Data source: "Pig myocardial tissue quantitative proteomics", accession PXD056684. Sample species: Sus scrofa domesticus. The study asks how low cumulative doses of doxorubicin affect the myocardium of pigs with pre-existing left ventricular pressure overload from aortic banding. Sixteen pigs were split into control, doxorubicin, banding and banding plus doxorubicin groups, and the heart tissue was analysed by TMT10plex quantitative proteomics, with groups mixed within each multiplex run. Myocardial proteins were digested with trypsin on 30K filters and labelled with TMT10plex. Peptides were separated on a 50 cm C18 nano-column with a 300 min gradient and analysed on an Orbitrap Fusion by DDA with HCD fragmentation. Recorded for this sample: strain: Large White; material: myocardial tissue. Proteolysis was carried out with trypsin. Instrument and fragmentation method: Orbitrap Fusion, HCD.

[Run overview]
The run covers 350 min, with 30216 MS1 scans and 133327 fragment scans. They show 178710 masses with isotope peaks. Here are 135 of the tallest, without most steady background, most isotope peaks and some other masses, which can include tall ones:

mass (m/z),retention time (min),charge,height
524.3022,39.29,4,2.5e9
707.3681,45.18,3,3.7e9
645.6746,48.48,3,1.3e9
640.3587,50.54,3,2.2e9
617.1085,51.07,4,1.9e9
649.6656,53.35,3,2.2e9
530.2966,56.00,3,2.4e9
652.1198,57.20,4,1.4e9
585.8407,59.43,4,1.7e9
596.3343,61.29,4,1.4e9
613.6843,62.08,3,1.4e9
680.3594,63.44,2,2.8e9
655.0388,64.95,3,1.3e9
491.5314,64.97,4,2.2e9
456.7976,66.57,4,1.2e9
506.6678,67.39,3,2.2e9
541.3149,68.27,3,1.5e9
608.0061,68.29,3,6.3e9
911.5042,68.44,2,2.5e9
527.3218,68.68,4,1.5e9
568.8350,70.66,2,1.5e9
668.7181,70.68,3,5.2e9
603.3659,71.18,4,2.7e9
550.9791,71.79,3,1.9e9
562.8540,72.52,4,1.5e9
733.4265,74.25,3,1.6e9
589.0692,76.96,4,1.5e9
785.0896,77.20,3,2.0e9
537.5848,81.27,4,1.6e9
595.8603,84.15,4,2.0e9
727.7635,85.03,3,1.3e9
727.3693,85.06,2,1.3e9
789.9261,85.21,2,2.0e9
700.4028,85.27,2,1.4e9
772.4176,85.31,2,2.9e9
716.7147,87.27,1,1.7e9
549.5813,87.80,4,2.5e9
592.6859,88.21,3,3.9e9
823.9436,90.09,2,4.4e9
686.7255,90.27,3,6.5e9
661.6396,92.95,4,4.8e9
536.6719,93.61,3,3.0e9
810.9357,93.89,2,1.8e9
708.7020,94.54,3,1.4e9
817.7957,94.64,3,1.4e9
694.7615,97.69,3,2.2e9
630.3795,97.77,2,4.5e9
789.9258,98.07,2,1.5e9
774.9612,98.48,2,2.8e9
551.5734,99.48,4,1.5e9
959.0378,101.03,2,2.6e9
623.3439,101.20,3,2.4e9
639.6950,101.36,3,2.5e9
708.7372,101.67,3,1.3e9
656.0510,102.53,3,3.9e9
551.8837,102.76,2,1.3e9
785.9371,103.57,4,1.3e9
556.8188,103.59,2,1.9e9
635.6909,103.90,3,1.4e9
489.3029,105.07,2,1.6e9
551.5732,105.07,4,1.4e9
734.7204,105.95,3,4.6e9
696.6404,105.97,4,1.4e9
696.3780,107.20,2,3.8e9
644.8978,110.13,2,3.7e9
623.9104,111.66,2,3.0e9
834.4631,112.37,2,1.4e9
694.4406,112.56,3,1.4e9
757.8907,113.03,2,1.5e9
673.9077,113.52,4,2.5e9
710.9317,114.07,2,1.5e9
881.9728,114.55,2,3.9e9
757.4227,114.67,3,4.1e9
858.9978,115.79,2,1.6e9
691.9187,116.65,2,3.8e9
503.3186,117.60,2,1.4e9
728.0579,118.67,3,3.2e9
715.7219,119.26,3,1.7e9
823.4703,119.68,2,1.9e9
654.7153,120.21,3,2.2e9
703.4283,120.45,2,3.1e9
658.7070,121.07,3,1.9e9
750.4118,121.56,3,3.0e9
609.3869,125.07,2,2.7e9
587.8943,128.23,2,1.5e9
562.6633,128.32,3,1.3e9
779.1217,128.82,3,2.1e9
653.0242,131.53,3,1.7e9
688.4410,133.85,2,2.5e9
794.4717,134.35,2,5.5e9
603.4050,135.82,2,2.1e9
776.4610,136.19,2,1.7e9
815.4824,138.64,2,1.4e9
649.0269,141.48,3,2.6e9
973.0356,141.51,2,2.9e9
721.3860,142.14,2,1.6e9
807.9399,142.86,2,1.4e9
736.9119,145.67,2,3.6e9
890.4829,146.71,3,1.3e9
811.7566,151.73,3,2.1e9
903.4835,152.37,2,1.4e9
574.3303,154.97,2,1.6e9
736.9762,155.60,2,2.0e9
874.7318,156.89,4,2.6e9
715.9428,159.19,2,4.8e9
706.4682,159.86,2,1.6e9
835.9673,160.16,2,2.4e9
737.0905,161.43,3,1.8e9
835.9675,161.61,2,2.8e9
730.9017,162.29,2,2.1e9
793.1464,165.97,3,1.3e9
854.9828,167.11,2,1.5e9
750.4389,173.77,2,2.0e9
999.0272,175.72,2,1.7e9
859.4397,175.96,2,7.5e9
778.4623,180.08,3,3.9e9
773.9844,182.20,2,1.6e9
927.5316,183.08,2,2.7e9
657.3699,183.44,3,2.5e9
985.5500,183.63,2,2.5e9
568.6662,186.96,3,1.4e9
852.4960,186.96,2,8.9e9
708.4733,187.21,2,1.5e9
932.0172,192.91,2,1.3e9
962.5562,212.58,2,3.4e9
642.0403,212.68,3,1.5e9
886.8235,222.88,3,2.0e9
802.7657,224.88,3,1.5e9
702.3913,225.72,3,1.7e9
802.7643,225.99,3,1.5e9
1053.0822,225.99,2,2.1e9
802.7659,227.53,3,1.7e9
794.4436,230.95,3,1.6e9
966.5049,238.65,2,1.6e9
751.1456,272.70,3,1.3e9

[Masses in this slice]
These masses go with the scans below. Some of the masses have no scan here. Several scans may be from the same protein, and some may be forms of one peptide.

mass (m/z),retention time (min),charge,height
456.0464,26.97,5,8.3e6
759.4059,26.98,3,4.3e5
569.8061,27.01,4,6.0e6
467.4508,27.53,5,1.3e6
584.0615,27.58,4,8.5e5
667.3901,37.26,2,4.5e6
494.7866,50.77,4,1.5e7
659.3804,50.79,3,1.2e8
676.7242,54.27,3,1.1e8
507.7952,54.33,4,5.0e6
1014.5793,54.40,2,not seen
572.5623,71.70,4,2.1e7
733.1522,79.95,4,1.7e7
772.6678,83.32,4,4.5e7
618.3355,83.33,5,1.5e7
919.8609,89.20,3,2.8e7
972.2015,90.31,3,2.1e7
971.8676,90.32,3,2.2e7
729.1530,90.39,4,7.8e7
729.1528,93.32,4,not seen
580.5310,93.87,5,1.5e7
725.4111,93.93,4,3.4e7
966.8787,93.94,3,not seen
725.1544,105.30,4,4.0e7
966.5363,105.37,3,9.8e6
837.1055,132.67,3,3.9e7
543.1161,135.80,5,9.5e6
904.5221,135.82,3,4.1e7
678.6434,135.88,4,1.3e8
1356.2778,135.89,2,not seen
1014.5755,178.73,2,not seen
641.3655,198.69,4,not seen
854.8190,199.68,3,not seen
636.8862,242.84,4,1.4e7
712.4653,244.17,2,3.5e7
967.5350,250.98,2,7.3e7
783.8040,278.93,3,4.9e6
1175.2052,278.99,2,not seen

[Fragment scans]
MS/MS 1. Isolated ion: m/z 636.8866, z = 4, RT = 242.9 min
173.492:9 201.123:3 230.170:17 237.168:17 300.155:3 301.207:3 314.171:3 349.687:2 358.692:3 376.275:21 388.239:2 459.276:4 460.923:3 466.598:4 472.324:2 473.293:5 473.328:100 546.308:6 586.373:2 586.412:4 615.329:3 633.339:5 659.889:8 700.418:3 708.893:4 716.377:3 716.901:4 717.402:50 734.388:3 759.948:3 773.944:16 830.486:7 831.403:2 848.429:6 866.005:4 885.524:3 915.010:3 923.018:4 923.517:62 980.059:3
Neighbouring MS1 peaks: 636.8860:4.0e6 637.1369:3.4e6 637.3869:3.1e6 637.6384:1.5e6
Peaks accounted for:
mz,ion
376.28,y1 +K[TMT6plex]
473.33,y2 +P
237.17,y2^2+
586.41,y3 +I
980.06,b10^2+
230.17,tag ion
Proposed sequence: [TMT6plex]-SK[TMT6plex]PWQK[TMT6plex]AWC[Carbamidomethyl]VIPK[TMT6plex] (tentative)
Protein: Dynamin-1-like protein (DNM1L, A0A8D1R4P0), if the peptide is right

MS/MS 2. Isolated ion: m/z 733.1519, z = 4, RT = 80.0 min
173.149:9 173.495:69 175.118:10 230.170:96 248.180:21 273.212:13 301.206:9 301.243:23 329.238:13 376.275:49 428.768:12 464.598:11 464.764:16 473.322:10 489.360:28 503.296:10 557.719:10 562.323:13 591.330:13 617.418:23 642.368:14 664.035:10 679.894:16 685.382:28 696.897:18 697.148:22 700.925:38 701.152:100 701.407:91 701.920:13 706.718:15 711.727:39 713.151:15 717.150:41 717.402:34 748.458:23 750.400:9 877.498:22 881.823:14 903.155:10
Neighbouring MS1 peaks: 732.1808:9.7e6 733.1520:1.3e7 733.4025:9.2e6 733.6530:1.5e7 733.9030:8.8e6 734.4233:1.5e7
Peaks accounted for:
mz,ion
376.28,y1 +K[TMT6plex]
489.36,y2 +L
617.42,y3 +Q
748.46,y4 +M
877.50,y5 +E
301.21,b1 +[TMT6plex]-A
273.21,a1
717.15,p-CH4SO^4+
230.17,tag ion
717.40,p-CH4SO^4+ 13C
Proposed sequence: [TMT6plex]-AM[Oxidation]K[TMT6plex]DEEK[TMT6plex]M[Oxidation]EIQEMQLK[TMT6plex] (tentative); alternatively [TMT6plex]-AM[Oxidation]K[TMT6plex]DEEK[TMT6plex]M[Oxidation]ELQEMQLK[TMT6plex] (tentative)
Leucine and isoleucine cannot be told apart here.
Protein: Tropomyosin 2 (TPM2, A0A8D0X948)

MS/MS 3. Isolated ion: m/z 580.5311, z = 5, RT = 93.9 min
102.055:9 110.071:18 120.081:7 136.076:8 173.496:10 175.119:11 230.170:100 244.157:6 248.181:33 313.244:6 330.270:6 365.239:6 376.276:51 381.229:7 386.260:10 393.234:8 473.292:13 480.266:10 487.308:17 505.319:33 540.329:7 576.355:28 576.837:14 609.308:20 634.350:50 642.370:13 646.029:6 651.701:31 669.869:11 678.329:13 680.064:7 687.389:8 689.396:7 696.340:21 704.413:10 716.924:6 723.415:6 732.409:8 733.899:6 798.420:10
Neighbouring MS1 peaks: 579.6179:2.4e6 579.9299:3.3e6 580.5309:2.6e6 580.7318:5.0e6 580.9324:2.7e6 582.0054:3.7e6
Peaks accounted for:
mz,ion
376.28,y1 +K[TMT6plex]
505.32,y2 +E
576.36,y3 +A
704.41,y4 +Q
716.92,y8^2+
393.23,b1 +[TMT6plex]-Y
480.27,b2 +S
609.31,b3 +E
696.34,b4 +S
576.84,b6^2+ +VK[TMT6plex]
634.35,b7^2+ +D
669.87,b8^2+ +A
733.90,b9^2+ +Q
798.42,b10^2+ +E
651.70,b11^3+ +K[TMT6plex]
689.40,b12^3+ +L
732.41,b13^3+ +E
487.31,y2-H2O
244.16,y2-H2O^2+
687.39,y4-NH3
678.33,b4-H2O
365.24,a1
473.29,int K[TMT6plex]D
102.06,imm E
136.08,imm Y
230.17,tag ion
Proposed sequence: [TMT6plex]-YSESVK[TMT6plex]DAQEK[TMT6plex]LEQAEK[TMT6plex] (firm)
Protein: Tropomyosin 2 (TPM2, A0A8D0X948)

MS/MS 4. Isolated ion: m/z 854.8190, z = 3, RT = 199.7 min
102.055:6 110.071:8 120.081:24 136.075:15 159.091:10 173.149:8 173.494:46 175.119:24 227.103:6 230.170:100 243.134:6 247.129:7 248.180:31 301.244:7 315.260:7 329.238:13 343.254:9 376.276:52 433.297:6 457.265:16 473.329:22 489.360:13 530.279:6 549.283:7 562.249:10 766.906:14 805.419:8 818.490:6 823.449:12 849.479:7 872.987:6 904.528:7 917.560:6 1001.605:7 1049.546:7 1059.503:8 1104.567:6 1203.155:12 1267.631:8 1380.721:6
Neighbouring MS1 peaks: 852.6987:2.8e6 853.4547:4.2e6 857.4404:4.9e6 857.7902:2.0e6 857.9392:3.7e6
Peaks accounted for:
mz,ion
376.28,y1 +K[TMT6plex]
489.36,y2 +L
818.49,y5 +TNN
917.56,y6 +V
562.25,b3 +[TMT6plex]-C[Carbamidomethyl]GD
766.91,b9^2+
823.45,b10^2+ +I
872.99,b11^2+ +V
102.06,imm E
230.17,tag ion
Proposed sequence: [TMT6plex]-C[Carbamidomethyl]GDLEEELK[TMT6plex]IVTNNLK[TMT6plex] (good)
Protein: Tropomyosin 2 (TPM2, A0A8D0X948)

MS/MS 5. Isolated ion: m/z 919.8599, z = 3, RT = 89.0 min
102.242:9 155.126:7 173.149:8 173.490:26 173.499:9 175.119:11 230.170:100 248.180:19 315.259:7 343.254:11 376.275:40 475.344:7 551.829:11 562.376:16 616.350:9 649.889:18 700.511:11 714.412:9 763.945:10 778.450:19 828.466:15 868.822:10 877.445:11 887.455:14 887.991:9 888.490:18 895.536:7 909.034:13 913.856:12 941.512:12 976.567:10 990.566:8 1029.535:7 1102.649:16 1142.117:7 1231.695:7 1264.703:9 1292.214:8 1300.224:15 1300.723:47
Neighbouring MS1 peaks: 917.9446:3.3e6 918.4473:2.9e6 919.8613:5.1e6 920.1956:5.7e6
Peaks accounted for:
mz,ion
376.28,y1 +K[TMT6plex]
475.34,y2 +V
562.38,y3 +S
778.45,y5 +SE
941.51,y6 +Y
649.89,y7^2+ +K[TMT6plex]
714.41,y8^2+ +E
763.95,y9^2+ +V
828.47,y10^2+ +E
1029.54,y14^2+
343.25,b1 +[TMT6plex]-L
700.51,b2 +K[TMT6plex]
1102.65,b6
551.83,b6^2+
1231.70,b7 +E
616.35,b7^2+
909.03,b10^2+ +VEK[TMT6plex]
990.57,b11^2+ +Y
1142.12,b14^2+ +SES
315.26,a1
913.86,p-H2O^3+
230.17,tag ion
Proposed sequence: [TMT6plex]-LK[TMT6plex]GTEDEVEK[TMT6plex]YSESVK[TMT6plex] (firm)
Protein: Tropomyosin 2 (TPM2, A0A8D0X948)

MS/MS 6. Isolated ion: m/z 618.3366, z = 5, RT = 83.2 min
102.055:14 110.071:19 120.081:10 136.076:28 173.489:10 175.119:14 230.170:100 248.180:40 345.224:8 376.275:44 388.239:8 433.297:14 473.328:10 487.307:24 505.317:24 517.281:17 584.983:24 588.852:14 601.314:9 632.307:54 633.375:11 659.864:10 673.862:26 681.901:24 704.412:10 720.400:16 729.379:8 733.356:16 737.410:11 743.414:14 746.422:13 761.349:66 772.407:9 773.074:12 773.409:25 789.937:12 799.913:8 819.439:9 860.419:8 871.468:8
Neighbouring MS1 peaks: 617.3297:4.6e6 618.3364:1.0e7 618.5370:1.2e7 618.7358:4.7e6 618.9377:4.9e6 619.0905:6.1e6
Peaks accounted for:
mz,ion
376.28,y1 +K[TMT6plex]
505.32,y2 +E
633.38,y3 +Q
704.41,y4 +A
819.44,y5 +D
588.85,y6^2+ +K[TMT6plex]
681.90,y8^2+ +SV
746.42,y9^2+ +E
789.94,y10^2+ +S
871.47,y11^2+ +Y
743.41,y13^3+ +EK[TMT6plex]
388.24,b2 +[TMT6plex]-GT
517.28,b3 +E
632.31,b4 +D
761.35,b5 +E
860.42,b6 +V
673.86,b8^2+ +EK[TMT6plex]
487.31,y2-H2O
737.41,y9-H2O^2+
733.36,a5
102.06,imm E
136.08,imm Y
230.17,tag ion
Proposed sequence: [TMT6plex]-GTEDEVEK[TMT6plex]YSESVK[TMT6plex]DAQEK[TMT6plex] (firm)
Protein: Tropomyosin 2 (TPM2, A0A8D0X948)

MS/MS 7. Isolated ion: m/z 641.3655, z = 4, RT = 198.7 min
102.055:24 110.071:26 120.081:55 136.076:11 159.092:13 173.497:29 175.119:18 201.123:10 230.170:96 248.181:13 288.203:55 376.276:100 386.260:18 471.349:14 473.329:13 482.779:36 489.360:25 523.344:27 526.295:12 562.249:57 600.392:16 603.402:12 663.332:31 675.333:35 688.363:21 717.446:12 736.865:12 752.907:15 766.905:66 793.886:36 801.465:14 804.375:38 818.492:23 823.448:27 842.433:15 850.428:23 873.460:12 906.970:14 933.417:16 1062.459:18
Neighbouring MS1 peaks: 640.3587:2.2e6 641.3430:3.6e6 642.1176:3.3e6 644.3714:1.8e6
Same neutral mass as scan 4, at another charge. The peaks in common include scan 4's b3, b9^2+, b10^2+, y1, y2 and y5.
Peaks accounted for:
mz,ion
376.28,y1 +K[TMT6plex]
489.36,y2 +L
603.40,y3 +N
717.45,y4 +N
818.49,y5 +T
562.25,b3 +[TMT6plex]-C[Carbamidomethyl]GD
675.33,b4 +L
804.38,b5 +E
933.42,b6 +E
1062.46,b7 +E
766.91,b9^2+ +LK[TMT6plex]
823.45,b10^2+ +I
471.35,y2-H2O
801.47,y5-NH3
600.39,int ELK[TMT6plex]
102.06,imm E
230.17,tag ion
Proposed sequence: [TMT6plex]-C[Carbamidomethyl]GDLEEELK[TMT6plex]IVTNNLK[TMT6plex] (firm)
Protein: Tropomyosin 2 (TPM2, A0A8D0X948)

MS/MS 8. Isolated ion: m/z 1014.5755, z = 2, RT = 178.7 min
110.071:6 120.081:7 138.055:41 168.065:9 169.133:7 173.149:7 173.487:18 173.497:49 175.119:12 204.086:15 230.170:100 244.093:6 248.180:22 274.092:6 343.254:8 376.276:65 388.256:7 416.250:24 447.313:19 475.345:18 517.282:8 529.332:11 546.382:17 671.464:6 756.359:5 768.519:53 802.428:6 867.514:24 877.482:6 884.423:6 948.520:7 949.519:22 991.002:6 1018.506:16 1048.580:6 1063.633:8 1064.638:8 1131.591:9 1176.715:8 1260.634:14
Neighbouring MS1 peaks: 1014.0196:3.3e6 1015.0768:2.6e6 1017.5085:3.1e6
Peaks accounted for:
mz,ion
376.28,y1 +K[TMT6plex]
475.35,y2 +V
671.46,y4 +PV
768.52,y5 +P
416.25,b1 +[TMT6plex]-W
529.33,b2 +I
802.43,b5 +GSE
1018.51,b7 +TD
1131.59,b8 +L
1260.63,b9 +E
388.26,a1
230.17,tag ion
Proposed sequence: [TMT6plex]-WIGSETDLEPPVVK[TMT6plex] (firm)
Protein: Protein phosphatase 1 regulatory subunit (A0A8D1TSZ1)

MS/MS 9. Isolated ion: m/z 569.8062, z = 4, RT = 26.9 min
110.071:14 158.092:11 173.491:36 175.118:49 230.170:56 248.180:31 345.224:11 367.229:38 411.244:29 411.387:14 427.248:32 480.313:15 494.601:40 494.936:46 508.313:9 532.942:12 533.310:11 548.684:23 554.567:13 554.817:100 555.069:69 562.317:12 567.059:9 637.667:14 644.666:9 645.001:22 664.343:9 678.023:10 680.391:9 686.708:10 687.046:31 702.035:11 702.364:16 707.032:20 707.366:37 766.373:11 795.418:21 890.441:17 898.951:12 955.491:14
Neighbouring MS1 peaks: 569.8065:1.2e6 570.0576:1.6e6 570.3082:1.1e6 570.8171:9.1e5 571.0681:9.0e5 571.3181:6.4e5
Peaks accounted for:
mz,ion
175.12,y1 +R
345.22,y3 +VA
766.37,y6 +YEE
562.32,y7^2+ +K[TMT6plex]
427.25,y8^3+ +R
494.60,y10^3+ +SD
532.94,y11^3+ +D
898.95,y13^2+ +AE
955.49,y14^2+ +I
367.23,b1 +[TMT6plex]-H
480.31,b2 +I
680.39,b4 +AE
795.42,b5 +D
644.67,b12^3+
158.09,y1-NH3
890.44,y13-NH3^2+
110.07,imm H
230.17,tag ion
494.94,y10^3+ 13C
Proposed sequence: [TMT6plex]-HIAEDSDRK[TMT6plex]YEEVAR (firm)
Protein: Tropomyosin 2 (TPM2, A0A8D0X948)

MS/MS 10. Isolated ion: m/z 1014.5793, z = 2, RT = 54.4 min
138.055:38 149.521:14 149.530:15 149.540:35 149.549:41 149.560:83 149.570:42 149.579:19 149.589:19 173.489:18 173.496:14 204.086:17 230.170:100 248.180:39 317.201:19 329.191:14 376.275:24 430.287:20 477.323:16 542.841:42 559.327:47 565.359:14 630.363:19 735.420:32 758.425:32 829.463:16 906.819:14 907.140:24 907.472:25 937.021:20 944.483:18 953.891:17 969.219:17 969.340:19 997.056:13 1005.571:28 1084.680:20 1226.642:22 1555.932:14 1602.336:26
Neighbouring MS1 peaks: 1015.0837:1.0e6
Peaks accounted for:
mz,ion
376.28,y1 +K[TMT6plex]
477.32,y2 +T
1084.68,y5 +K[TMT6plex]YS
735.42,y9^2+
317.20,b1 +[TMT6plex]-S
430.29,b2 +L
559.33,b3 +E
630.36,b4 +A
758.43,b5 +Q
829.46,b6 +A
944.48,b7 +D
1005.57,p-H2O^2+
230.17,tag ion
Proposed sequence: [TMT6plex]-SLEAQADK[TMT6plex]YSTK[TMT6plex] (firm)
Protein: Tropomyosin 2 (TPM2, A0A8D0X948)

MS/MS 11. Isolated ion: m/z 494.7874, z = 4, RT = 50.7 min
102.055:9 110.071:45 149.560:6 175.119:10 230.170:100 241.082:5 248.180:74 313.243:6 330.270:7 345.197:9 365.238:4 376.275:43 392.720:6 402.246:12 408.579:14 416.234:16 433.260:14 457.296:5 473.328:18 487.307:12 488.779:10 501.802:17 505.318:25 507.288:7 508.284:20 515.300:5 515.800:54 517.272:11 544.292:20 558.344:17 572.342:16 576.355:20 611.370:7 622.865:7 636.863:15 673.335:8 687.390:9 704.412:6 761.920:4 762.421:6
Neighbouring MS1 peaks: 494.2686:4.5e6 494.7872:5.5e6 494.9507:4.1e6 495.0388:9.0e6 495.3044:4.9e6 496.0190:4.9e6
Relative to scan 3, the neutral mass is about 922.50 Da lighter. Recurring here: scan 3's y1, y2, y3 and y4.
Peaks accounted for:
mz,ion
376.28,y1 +K[TMT6plex]
505.32,y2 +E
576.36,y3 +A
704.41,y4 +Q
345.20,b1 +[TMT6plex]-D
416.23,b2 +A
544.29,b3 +Q
673.34,b4 +E
515.80,b5^2+ +K[TMT6plex]
572.34,b6^2+ +L
636.86,b7^2+ +E
487.31,y2-H2O
558.34,y3-H2O
687.39,y4-NH3
507.29,b5-NH3^2+
102.06,imm E
230.17,tag ion
Proposed sequence: [TMT6plex]-DAQEK[TMT6plex]LEQAEK[TMT6plex] (firm)
Protein: Tropomyosin 2 (TPM2, A0A8D0X948)

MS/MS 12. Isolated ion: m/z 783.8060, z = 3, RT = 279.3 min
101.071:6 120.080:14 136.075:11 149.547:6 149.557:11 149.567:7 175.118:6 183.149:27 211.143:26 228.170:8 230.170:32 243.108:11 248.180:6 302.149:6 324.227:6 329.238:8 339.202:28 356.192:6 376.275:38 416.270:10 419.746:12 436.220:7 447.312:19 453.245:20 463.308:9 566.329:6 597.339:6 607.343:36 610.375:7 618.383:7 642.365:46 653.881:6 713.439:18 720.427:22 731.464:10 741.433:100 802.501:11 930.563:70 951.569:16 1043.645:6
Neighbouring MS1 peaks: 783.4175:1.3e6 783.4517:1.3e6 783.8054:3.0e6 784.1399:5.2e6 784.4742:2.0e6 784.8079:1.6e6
Peaks accounted for:
mz,ion
376.28,y1 +K[TMT6plex]
447.31,y2 +A
607.34,y3 +C[Carbamidomethyl]
720.43,y4 +I
930.56,y6 +PL
1043.65,y7 +L
329.24,b1 +[TMT6plex]-V
416.27,b2 +S
642.37,b4 +PE
741.43,b5 +V
951.57,b7 +PL
713.44,a5
183.15,int PL-CO
211.14,int PL
243.11,int QN
324.23,int LLP
339.20,int PLQ
356.19,int LQN
453.25,int PLQN
566.33,int PLQNL
101.07,imm Q
230.17,tag ion
Proposed sequence: [TMT6plex]-VSPEVPLQNLLPLIC[Carbamidomethyl]AK[TMT6plex] (firm)
Protein: Protein cordon-bleu isoform X1 (A0A480EDX6)

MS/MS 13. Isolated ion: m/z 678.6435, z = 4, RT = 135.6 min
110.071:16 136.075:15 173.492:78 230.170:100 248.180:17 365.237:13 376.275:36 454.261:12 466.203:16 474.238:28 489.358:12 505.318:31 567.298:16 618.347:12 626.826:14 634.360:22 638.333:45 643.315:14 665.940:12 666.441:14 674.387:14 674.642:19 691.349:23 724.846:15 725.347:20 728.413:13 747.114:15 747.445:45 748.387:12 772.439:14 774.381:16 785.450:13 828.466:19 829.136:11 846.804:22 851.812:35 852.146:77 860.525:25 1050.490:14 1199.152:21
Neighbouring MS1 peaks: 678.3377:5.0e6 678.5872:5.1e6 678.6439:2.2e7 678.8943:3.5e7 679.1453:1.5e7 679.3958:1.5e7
Peaks accounted for:
mz,ion
376.28,y1 +K[TMT6plex]
505.32,y2 +E
634.36,y3 +E
747.45,y4 +L
860.53,y5 +L
665.94,y7^2+ +IK[TMT6plex]
474.24,b2 +[TMT6plex]-ED
626.83,b6^2+
691.35,b7^2+ +E
674.39,p-NH3^4+
136.08,imm Y
230.17,tag ion
666.44,y7^2+ 13C
674.64,p-NH3^4+ 13C
Proposed sequence: [TMT6plex]-EDK[TMT6plex]YEEEIK[TMT6plex]LLEEK[TMT6plex] (firm)
Protein: Tropomyosin 2 (TPM2, A0A8D0X948)

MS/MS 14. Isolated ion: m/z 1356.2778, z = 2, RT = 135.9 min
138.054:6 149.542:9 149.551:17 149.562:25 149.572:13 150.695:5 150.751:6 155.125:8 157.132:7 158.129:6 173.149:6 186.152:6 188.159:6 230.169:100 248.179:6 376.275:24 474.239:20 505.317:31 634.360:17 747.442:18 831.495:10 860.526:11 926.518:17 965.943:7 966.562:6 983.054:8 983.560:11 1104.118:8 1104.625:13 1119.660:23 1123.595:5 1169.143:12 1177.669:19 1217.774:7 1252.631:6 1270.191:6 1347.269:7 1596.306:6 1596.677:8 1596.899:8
The same neutral mass as scan 13, in a different charge state and at about the same time. Recurring here: scan 13's b2, y1, y2, y3, y4 and y5.
Peaks accounted for:
mz,ion
376.28,y1 +K[TMT6plex]
505.32,y2 +E
634.36,y3 +E
747.44,y4 +L
860.53,y5 +L
1217.77,y6 +K[TMT6plex]
1119.66,y12^2+
474.24,b2 +[TMT6plex]-ED
831.50,b3 +K[TMT6plex]
1123.60,b5 +YE
1252.63,b6 +E
926.52,b9^2+ +EIK[TMT6plex]
983.05,b10^2+ +L
1104.12,b12^2+ +LE
1347.27,p-H2O^2+
230.17,tag ion
983.56,b10^2+ 13C
1104.63,b12^2+ 13C
Proposed sequence: [TMT6plex]-EDK[TMT6plex]YEEEIK[TMT6plex]LLEEK[TMT6plex] (firm)
Protein: Tropomyosin 2 (TPM2, A0A8D0X948)

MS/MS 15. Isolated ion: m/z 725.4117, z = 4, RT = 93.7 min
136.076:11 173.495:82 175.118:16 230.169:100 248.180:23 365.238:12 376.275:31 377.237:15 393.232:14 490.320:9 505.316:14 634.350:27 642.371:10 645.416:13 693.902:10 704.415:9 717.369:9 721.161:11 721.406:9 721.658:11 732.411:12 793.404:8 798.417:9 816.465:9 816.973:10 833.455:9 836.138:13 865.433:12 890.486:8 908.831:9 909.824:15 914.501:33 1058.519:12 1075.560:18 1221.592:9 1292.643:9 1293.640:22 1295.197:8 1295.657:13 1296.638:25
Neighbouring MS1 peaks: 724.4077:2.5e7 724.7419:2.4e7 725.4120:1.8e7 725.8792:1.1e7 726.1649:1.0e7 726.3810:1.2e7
Same neutral mass as scan 3, at another charge and at about the same time. The peaks in common include that scan's b1, b7^2+, b10^2+, b13^3+, y1, y2 and y4.
Peaks accounted for:
mz,ion
376.28,y1 +K[TMT6plex]
505.32,y2 +E
704.42,y4 +QA
833.46,y5 +E
816.47,y10^2+
836.14,y16^3+
393.23,b1 +[TMT6plex]-Y
634.35,b7^2+
798.42,b10^2+ +AQE
732.41,b13^3+ +K[TMT6plex]LE
365.24,a1
136.08,imm Y
230.17,tag ion
816.97,y10^2+ 13C
Proposed sequence: [TMT6plex]-YSESVK[TMT6plex]DAQEK[TMT6plex]LEQAEK[TMT6plex] (good)
Protein: Tropomyosin 2 (TPM2, A0A8D0X948)

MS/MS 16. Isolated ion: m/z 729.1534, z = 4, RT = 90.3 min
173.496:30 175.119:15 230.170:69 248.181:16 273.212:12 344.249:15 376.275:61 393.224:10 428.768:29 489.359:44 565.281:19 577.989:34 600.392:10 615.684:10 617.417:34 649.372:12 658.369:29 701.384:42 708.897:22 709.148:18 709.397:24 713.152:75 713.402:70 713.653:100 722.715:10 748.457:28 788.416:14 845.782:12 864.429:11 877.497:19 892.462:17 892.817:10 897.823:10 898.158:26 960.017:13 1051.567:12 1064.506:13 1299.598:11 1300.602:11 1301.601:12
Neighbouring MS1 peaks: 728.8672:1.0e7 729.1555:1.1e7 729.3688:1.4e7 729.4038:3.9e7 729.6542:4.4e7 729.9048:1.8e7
Peaks accounted for:
mz,ion
376.28,y1 +K[TMT6plex]
489.36,y2 +L
617.42,y3 +Q
748.46,y4 +M
877.50,y5 +E
722.72,b12^3+
600.39,y3-NH3
273.21,a1
713.15,p-CH4SO^4+
230.17,tag ion
713.40,p-CH4SO^4+ 13C
713.65,p-CH4SO^4+ 13C2
Proposed sequence: [TMT6plex]-AM[Oxidation]K[TMT6plex]DEEK[TMT6plex]MEIQEMQLK[TMT6plex] (speculative); alternatively [TMT6plex]-AM[Oxidation]K[TMT6plex]DEEK[TMT6plex]MELQEMQLK[TMT6plex] (speculative); alternatively [TMT6plex]-AMK[TMT6plex]DEEK[TMT6plex]M[Oxidation]EIQEMQLK[TMT6plex] (speculative)
Protein: Tropomyosin 2 (TPM2, A0A8D0X948)

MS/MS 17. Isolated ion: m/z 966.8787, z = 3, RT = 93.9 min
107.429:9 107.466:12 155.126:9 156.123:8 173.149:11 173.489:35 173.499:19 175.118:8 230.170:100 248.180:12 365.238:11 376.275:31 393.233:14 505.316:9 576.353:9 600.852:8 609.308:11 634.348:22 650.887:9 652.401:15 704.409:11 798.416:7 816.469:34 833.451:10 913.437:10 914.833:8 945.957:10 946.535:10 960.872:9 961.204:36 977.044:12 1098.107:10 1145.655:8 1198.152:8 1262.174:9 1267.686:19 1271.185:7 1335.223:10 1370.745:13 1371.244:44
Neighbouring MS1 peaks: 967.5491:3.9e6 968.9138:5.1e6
The same neutral mass as scan 15, at another charge and at about the same time. Recurring here: scan 15's b1, b7^2+, b10^2+, y1, y2, y4, y5 and y10^2+.
Peaks accounted for:
mz,ion
376.28,y1 +K[TMT6plex]
505.32,y2 +E
576.35,y3 +A
704.41,y4 +Q
833.45,y5 +E
946.54,y6 +L
652.40,y7^2+ +K[TMT6plex]
816.47,y10^2+ +AQE
1145.66,y14^2+
393.23,b1 +[TMT6plex]-Y
609.31,b3 +SE
1267.69,b7
634.35,b7^2+
798.42,b10^2+ +AQE
977.04,b11^2+ +K[TMT6plex]
1098.11,b13^2+ +LE
1262.17,b16^2+ +QAE
365.24,a1
960.87,p-H2O^3+
961.20,p-NH3^3+
230.17,tag ion
Proposed sequence: [TMT6plex]-YSESVK[TMT6plex]DAQEK[TMT6plex]LEQAEK[TMT6plex] (firm)
Protein: Tropomyosin 2 (TPM2, A0A8D0X948)

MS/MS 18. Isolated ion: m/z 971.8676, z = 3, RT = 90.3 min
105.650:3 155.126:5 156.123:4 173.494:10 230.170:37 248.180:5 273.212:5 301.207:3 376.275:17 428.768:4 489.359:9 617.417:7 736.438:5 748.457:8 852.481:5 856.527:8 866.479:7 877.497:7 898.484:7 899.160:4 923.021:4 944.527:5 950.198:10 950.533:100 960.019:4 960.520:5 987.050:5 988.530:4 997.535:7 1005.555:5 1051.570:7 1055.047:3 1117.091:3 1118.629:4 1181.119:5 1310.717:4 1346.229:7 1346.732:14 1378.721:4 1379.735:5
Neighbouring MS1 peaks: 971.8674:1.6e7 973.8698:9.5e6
Peaks accounted for:
mz,ion
376.28,y1 +K[TMT6plex]
489.36,y2 +L
617.42,y3 +Q
748.46,y4 +M
877.50,y5 +E
1005.56,y6 +Q
1118.63,y7 +I
1378.72,y9 +ME
997.54,y12^2+ +EEK[TMT6plex]
1055.05,y13^2+ +D
301.21,b1 +[TMT6plex]-A
898.48,b9^2+
988.53,y6-NH3
856.53,b4-CH4SO
273.21,a1
950.53,p-CH4SO^3+
230.17,tag ion
1379.74,y9 13C
Proposed sequence: [TMT6plex]-AM[Oxidation]K[TMT6plex]DEEK[TMT6plex]MEIQEMQLK[TMT6plex] (tentative); alternatively [TMT6plex]-AM[Oxidation]K[TMT6plex]DEEK[TMT6plex]MELQEMQLK[TMT6plex] (tentative)
Leucine and isoleucine cannot be told apart here.
Protein: Tropomyosin 2 (TPM2, A0A8D0X948)

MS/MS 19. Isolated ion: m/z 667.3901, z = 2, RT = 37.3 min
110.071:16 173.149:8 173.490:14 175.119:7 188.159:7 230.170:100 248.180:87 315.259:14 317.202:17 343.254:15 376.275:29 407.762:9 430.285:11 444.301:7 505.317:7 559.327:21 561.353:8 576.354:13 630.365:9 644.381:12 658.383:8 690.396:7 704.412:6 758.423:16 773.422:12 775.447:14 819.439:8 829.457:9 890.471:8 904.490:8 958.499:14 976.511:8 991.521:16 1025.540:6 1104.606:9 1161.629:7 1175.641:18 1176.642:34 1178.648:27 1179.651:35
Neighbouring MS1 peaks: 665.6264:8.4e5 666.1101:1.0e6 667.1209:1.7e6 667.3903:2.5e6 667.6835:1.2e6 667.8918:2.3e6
Peaks accounted for: no assignments
Proposed sequence: unidentified

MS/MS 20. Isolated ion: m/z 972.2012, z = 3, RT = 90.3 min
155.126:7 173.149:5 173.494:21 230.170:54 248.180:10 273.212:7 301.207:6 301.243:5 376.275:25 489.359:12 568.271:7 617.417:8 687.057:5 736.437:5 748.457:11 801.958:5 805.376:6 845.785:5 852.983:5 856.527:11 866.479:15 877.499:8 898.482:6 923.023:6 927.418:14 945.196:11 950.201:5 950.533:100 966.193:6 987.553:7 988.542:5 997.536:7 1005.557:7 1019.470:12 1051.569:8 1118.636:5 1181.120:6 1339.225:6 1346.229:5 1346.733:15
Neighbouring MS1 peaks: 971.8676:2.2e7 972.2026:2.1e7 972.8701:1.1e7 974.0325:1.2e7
Peaks accounted for:
mz,ion
376.28,y1 +K[TMT6plex]
489.36,y2 +L
617.42,y3 +Q
748.46,y4 +M
877.50,y5 +E
1005.56,y6 +Q
1118.64,y7 +I
997.54,y12^2+
301.21,b1 +[TMT6plex]-A
898.48,b9^2+
987.55,y6-H2O
856.53,b4-CH4SO
273.21,a1
950.53,p-CH4SO^3+
966.19,p-NH3^3+
230.17,tag ion
Proposed sequence: [TMT6plex]-AM[Oxidation]K[TMT6plex]DEEK[TMT6plex]MEIQEMQLK[TMT6plex] selected as M+1 (tentative); alternatively [TMT6plex]-AM[Oxidation]K[TMT6plex]DEEK[TMT6plex]MELQEMQLK[TMT6plex] selected as M+1 (tentative); alternatively [TMT6plex]-AMK[TMT6plex]DEEK[TMT6plex]M[Oxidation]EIQEMQLK[TMT6plex] selected as M+1 (speculative)
Protein: Tropomyosin 2 (TPM2, A0A8D0X948)

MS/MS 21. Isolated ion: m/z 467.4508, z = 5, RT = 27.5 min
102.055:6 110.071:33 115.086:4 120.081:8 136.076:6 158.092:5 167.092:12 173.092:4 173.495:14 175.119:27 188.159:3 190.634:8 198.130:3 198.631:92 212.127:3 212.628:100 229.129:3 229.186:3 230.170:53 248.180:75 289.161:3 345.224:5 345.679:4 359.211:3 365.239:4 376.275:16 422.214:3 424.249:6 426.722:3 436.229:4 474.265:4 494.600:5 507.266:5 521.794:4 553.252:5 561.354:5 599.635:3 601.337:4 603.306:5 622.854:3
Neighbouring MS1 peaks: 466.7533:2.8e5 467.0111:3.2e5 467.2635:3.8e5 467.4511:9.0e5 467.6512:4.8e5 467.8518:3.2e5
Relative to scan 9, this peptide measures about 57.02 Da heavier. Shared peaks include scan 9's y1, y3 and y10^3+. Shifted by that mass: that scan's b1 to 424.25.
Peaks accounted for:
mz,ion
175.12,y1 +R
345.22,y3 +VA
474.27,y4 +E
603.31,y5 +E
494.60,y10^3+
599.64,y13^3+ +AED
424.25,b1 +[TMT6plex]-H[Carbamidomethyl]
212.63,b1^2+
426.72,b5^2+
158.09,y1-NH3
229.13,y2-NH3
102.06,imm E
110.07,imm H
136.08,imm Y
230.17,tag ion
Proposed sequence: [TMT6plex]-H[Carbamidomethyl]IAEDSDRK[TMT6plex]YEEVAR (good)
Protein: Tropomyosin 2 (TPM2, A0A8D0X948)

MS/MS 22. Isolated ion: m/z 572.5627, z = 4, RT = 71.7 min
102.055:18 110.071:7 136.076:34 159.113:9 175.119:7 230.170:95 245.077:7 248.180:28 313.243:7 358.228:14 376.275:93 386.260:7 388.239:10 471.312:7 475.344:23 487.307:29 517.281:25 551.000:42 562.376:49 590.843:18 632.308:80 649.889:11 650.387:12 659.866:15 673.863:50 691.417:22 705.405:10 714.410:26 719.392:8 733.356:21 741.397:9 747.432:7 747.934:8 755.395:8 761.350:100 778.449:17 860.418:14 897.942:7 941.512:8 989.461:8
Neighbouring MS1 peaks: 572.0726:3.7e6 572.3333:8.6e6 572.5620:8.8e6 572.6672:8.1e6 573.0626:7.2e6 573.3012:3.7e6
Compared with scan 5, the neutral mass is about 470.34 Da lighter. Recurring here: that scan's y1, y2, y3, y5, y6, y7^2+ and y8^2+. Shifted by that mass, divided by the ion's charge: scan 5's b6 to 632.31 (b4 here), b7 to 761.35 (b5 here), b10^2+ to 673.86 (b8^2+ here), b11^2+ to 755.40 (b9^2+ here).
Peaks accounted for:
mz,ion
376.28,y1 +K[TMT6plex]
475.34,y2 +V
562.38,y3 +S
691.42,y4 +E
778.45,y5 +S
941.51,y6 +Y
649.89,y7^2+ +K[TMT6plex]
714.41,y8^2+ +E
388.24,b2 +[TMT6plex]-GT
517.28,b3 +E
632.31,b4 +D
761.35,b5 +E
860.42,b6 +V
989.46,b7 +E
673.86,b8^2+ +K[TMT6plex]
755.40,b9^2+ +Y
705.41,y8-H2O^2+
897.94,b12-H2O^2+
733.36,a5
245.08,int ED
487.31,int EK[TMT6plex]
102.06,imm E
136.08,imm Y
230.17,tag ion
650.39,y7^2+ 13C
Proposed sequence: [TMT6plex]-GTEDEVEK[TMT6plex]YSESVK[TMT6plex] (firm)
Protein: Tropomyosin 2 (TPM2, A0A8D0X948)

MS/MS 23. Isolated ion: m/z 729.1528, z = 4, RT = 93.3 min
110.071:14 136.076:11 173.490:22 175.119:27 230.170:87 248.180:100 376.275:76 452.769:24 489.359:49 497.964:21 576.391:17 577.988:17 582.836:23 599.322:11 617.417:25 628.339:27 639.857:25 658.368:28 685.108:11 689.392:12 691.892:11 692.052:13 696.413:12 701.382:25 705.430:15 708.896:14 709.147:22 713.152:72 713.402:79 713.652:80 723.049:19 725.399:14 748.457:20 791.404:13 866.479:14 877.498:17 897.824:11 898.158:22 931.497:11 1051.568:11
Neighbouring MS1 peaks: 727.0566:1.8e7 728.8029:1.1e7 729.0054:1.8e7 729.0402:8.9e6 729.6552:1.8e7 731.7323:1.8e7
Peaks accounted for:
mz,ion
376.28,y1 +K[TMT6plex]
489.36,y2 +L
617.42,y3 +Q
748.46,y4 +M
877.50,y5 +E
452.77,b4^2+
599.32,b9^3+
713.15,p-CH4SO^4+
230.17,tag ion
713.40,p-CH4SO^4+ 13C
713.65,p-CH4SO^4+ 13C2
Proposed sequence: [TMT6plex]-AMK[TMT6plex]DEEK[TMT6plex]M[Oxidation]EIQEMQLK[TMT6plex] (tentative); alternatively [TMT6plex]-AMK[TMT6plex]DEEK[TMT6plex]M[Oxidation]ELQEMQLK[TMT6plex] (tentative)
Leucine and isoleucine cannot be told apart here.
Protein: Tropomyosin 2 (TPM2, A0A8D0X948)

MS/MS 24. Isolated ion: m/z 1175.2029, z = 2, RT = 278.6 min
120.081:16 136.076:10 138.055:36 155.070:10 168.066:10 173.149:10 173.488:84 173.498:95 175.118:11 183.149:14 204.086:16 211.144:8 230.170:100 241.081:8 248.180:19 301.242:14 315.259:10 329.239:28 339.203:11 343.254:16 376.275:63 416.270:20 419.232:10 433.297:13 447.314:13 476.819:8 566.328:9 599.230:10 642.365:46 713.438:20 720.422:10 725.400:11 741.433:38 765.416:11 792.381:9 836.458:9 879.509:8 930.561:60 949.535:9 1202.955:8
Same neutral mass as scan 12, at another charge. Shared peaks include that scan's b1, b2, b4, b5, y1, y2, y4 and y6.
Peaks accounted for:
mz,ion
376.28,y1 +K[TMT6plex]
447.31,y2 +A
720.42,y4 +IC[Carbamidomethyl]
930.56,y6 +PL
329.24,b1 +[TMT6plex]-V
416.27,b2 +S
642.37,b4 +PE
741.43,b5 +V
301.24,a1
713.44,a5
339.20,int PLQ
566.33,int PLQNL
230.17,tag ion
Proposed sequence: [TMT6plex]-VSPEVPLQNLLPLIC[Carbamidomethyl]AK[TMT6plex] (firm)
Protein: Protein cordon-bleu isoform X1 (A0A480EDX6)

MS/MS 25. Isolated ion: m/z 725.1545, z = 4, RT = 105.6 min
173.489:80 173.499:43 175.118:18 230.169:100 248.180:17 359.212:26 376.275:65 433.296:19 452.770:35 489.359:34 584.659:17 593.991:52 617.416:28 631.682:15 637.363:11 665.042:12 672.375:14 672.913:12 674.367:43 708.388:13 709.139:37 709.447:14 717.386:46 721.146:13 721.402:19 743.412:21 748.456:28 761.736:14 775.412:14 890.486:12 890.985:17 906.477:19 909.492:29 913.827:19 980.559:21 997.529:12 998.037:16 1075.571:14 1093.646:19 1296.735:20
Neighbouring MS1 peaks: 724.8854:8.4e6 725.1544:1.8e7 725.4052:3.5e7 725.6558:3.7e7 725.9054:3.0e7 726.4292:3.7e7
Peaks accounted for:
mz,ion
376.28,y1 +K[TMT6plex]
489.36,y2 +L
617.42,y3 +Q
748.46,y4 +M
997.53,y12^2+
452.77,b4^2+
890.49,b9^2+
593.99,b9^3+
631.68,b10^3+ +I
674.37,b11^3+ +Q
1075.57,b12^2+ +E
717.39,b12^3+
230.17,tag ion
890.99,b9^2+ 13C
998.04,y12^2+ 13C
Proposed sequence: [TMT6plex]-AMK[TMT6plex]DEEK[TMT6plex]MEIQEMQLK[TMT6plex] (tentative); alternatively [TMT6plex]-AMK[TMT6plex]DEEK[TMT6plex]MELQEMQLK[TMT6plex] (tentative)
Leucine and isoleucine cannot be told apart here.
Protein: Tropomyosin 2 (TPM2, A0A8D0X948)

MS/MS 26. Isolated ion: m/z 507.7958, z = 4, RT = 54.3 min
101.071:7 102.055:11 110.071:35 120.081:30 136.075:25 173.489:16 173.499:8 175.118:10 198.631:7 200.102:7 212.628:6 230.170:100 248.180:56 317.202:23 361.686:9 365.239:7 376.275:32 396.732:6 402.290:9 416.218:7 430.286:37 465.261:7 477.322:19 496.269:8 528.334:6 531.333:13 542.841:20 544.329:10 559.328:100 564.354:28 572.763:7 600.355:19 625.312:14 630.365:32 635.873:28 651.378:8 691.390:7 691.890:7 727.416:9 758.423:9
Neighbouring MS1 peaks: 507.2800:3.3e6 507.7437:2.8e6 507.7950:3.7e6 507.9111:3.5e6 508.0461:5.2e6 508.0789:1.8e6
Same neutral mass as scan 10, at another charge and at about the same time. Recurring here: that scan's b1, b2, b3, b4, b5, y1 and y2.
Peaks accounted for:
mz,ion
376.28,y1 +K[TMT6plex]
477.32,y2 +T
564.35,y3 +S
727.42,y4 +Y
542.84,y5^2+ +K[TMT6plex]
600.36,y6^2+ +D
635.87,y7^2+ +A
317.20,b1 +[TMT6plex]-S
430.29,b2 +L
559.33,b3 +E
630.37,b4 +A
758.42,b5 +Q
651.38,b8^2+ +ADK[TMT6plex]
691.39,y8-NH3^2+
402.29,a2
531.33,a3
200.10,int AQ
544.33,int ADK[TMT6plex]
101.07,imm Q
102.06,imm E
136.08,imm Y
230.17,tag ion
691.89,y8-NH3^2+ 13C
Proposed sequence: [TMT6plex]-SLEAQADK[TMT6plex]YSTK[TMT6plex] (firm)
Protein: Tropomyosin 2 (TPM2, A0A8D0X948)

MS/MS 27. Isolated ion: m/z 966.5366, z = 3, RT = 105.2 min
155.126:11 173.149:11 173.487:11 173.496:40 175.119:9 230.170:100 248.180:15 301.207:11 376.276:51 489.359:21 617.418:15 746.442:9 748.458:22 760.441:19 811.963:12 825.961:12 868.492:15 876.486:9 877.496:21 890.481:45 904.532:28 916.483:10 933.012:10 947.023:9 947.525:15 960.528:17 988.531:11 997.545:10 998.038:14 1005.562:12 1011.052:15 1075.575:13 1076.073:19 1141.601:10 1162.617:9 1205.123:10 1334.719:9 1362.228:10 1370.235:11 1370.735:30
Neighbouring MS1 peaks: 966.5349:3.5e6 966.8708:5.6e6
Peaks accounted for:
mz,ion
376.28,y1 +K[TMT6plex]
489.36,y2 +L
617.42,y3 +Q
748.46,y4 +M
877.50,y5 +E
1005.56,y6 +Q
868.49,y10^2+
933.01,y11^2+ +E
997.55,y12^2+ +E
301.21,b1 +[TMT6plex]-A
904.53,b4 +MK[TMT6plex]D
1162.62,b6 +EE
760.44,b7^2+ +K[TMT6plex]
825.96,b8^2+ +M
890.48,b9^2+ +E
947.02,b10^2+ +I
1011.05,b11^2+ +Q
1075.58,b12^2+ +E
1205.12,b14^2+ +MQ
988.53,y6-NH3
960.53,p-H2O^3+
230.17,tag ion
947.53,b10^2+ 13C
1076.07,b12^2+ 13C
Proposed sequence: [TMT6plex]-AMK[TMT6plex]DEEK[TMT6plex]MEIQEMQLK[TMT6plex] (tentative); alternatively [TMT6plex]-AMK[TMT6plex]DEEK[TMT6plex]MELQEMQLK[TMT6plex] (tentative)
Leucine and isoleucine cannot be told apart here.
Protein: Tropomyosin 2 (TPM2, A0A8D0X948)

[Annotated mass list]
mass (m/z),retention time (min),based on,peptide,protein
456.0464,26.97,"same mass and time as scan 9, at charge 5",[TMT6plex]-HIAEDSDRK[TMT6plex]YEEVAR,TPM2
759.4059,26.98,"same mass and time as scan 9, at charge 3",[TMT6plex]-HIAEDSDRK[TMT6plex]YEEVAR,TPM2
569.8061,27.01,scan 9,[TMT6plex]-HIAEDSDRK[TMT6plex]YEEVAR,TPM2
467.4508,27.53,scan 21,[TMT6plex]-H[Carbamidomethyl]IAEDSDRK[TMT6plex]YEEVAR,TPM2
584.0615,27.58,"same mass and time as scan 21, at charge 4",[TMT6plex]-H[Carbamidomethyl]IAEDSDRK[TMT6plex]YEEVAR,TPM2
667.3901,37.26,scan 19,no label,-
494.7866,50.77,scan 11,[TMT6plex]-DAQEK[TMT6plex]LEQAEK[TMT6plex],TPM2
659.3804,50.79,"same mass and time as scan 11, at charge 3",[TMT6plex]-DAQEK[TMT6plex]LEQAEK[TMT6plex],TPM2
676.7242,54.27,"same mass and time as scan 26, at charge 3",[TMT6plex]-SLEAQADK[TMT6plex]YSTK[TMT6plex],TPM2
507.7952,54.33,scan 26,[TMT6plex]-SLEAQADK[TMT6plex]YSTK[TMT6plex],TPM2
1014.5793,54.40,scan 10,[TMT6plex]-SLEAQADK[TMT6plex]YSTK[TMT6plex],TPM2
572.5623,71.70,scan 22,[TMT6plex]-GTEDEVEK[TMT6plex]YSESVK[TMT6plex],TPM2
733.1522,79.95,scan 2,[TMT6plex]-AM[Oxidation]K[TMT6plex]DEEK[TMT6plex]M[Oxidation]EIQEMQLK[TMT6plex] (I or L uncertain),TPM2
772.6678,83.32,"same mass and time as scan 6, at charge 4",[TMT6plex]-GTEDEVEK[TMT6plex]YSESVK[TMT6plex]DAQEK[TMT6plex],TPM2
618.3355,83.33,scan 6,[TMT6plex]-GTEDEVEK[TMT6plex]YSESVK[TMT6plex]DAQEK[TMT6plex],TPM2
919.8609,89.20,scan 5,[TMT6plex]-LK[TMT6plex]GTEDEVEK[TMT6plex]YSESVK[TMT6plex],TPM2
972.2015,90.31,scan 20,[TMT6plex]-AM[Oxidation]K[TMT6plex]DEEK[TMT6plex]MEIQEMQLK[TMT6plex] selected as M+1 (site uncertain),TPM2
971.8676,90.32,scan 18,[TMT6plex]-AM[Oxidation]K[TMT6plex]DEEK[TMT6plex]MEIQEMQLK[TMT6plex] (I or L uncertain),TPM2
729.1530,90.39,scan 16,[TMT6plex]-AM[Oxidation]K[TMT6plex]DEEK[TMT6plex]MEIQEMQLK[TMT6plex] (site uncertain),TPM2
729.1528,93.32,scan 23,[TMT6plex]-AMK[TMT6plex]DEEK[TMT6plex]M[Oxidation]EIQEMQLK[TMT6plex] (I or L uncertain),TPM2
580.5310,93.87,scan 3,[TMT6plex]-YSESVK[TMT6plex]DAQEK[TMT6plex]LEQAEK[TMT6plex],TPM2
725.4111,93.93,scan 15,[TMT6plex]-YSESVK[TMT6plex]DAQEK[TMT6plex]LEQAEK[TMT6plex],TPM2
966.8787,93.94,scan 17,[TMT6plex]-YSESVK[TMT6plex]DAQEK[TMT6plex]LEQAEK[TMT6plex],TPM2
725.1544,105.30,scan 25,[TMT6plex]-AMK[TMT6plex]DEEK[TMT6plex]MEIQEMQLK[TMT6plex] (I or L uncertain),TPM2
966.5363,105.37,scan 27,[TMT6plex]-AMK[TMT6plex]DEEK[TMT6plex]MEIQEMQLK[TMT6plex] (I or L uncertain),TPM2
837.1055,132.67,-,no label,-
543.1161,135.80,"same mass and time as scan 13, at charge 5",[TMT6plex]-EDK[TMT6plex]YEEEIK[TMT6plex]LLEEK[TMT6plex],TPM2
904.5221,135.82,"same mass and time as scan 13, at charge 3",[TMT6plex]-EDK[TMT6plex]YEEEIK[TMT6plex]LLEEK[TMT6plex],TPM2
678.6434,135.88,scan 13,[TMT6plex]-EDK[TMT6plex]YEEEIK[TMT6plex]LLEEK[TMT6plex],TPM2
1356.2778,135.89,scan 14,[TMT6plex]-EDK[TMT6plex]YEEEIK[TMT6plex]LLEEK[TMT6plex],TPM2
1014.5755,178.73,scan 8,[TMT6plex]-WIGSETDLEPPVVK[TMT6plex],Protein phosphatase 1 regulatory subunit (A0A8D1TSZ1)
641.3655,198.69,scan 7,[TMT6plex]-C[Carbamidomethyl]GDLEEELK[TMT6plex]IVTNNLK[TMT6plex],TPM2
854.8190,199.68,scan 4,[TMT6plex]-C[Carbamidomethyl]GDLEEELK[TMT6plex]IVTNNLK[TMT6plex],TPM2
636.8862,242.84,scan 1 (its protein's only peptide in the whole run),[TMT6plex]-SK[TMT6plex]PWQK[TMT6plex]AWC[Carbamidomethyl]VIPK[TMT6plex] (only a guess),"DNM1L, if the peptide is right (rests on one peptide)"
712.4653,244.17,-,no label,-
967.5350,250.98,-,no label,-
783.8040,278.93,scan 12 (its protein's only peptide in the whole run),[TMT6plex]-VSPEVPLQNLLPLIC[Carbamidomethyl]AK[TMT6plex],Protein cordon-bleu isoform X1 (A0A480EDX6) (rests on one peptide)
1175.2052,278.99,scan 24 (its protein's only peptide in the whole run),[TMT6plex]-VSPEVPLQNLLPLIC[Carbamidomethyl]AK[TMT6plex],Protein cordon-bleu isoform X1 (A0A480EDX6) (rests on one peptide)

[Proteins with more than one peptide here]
- Scans 2, 3, 4, 5, 6, 7, 9, 10, 11, 13, 14, 15, 16, 17, 18, 20, 21, 22, 23, 25, 26 and 27: 10 peptides of Tropomyosin 2 (TPM2, A0A8D0X948). These scans cover residues 125-151, 209-224, 228-242 and 265-306 of its 359 residues.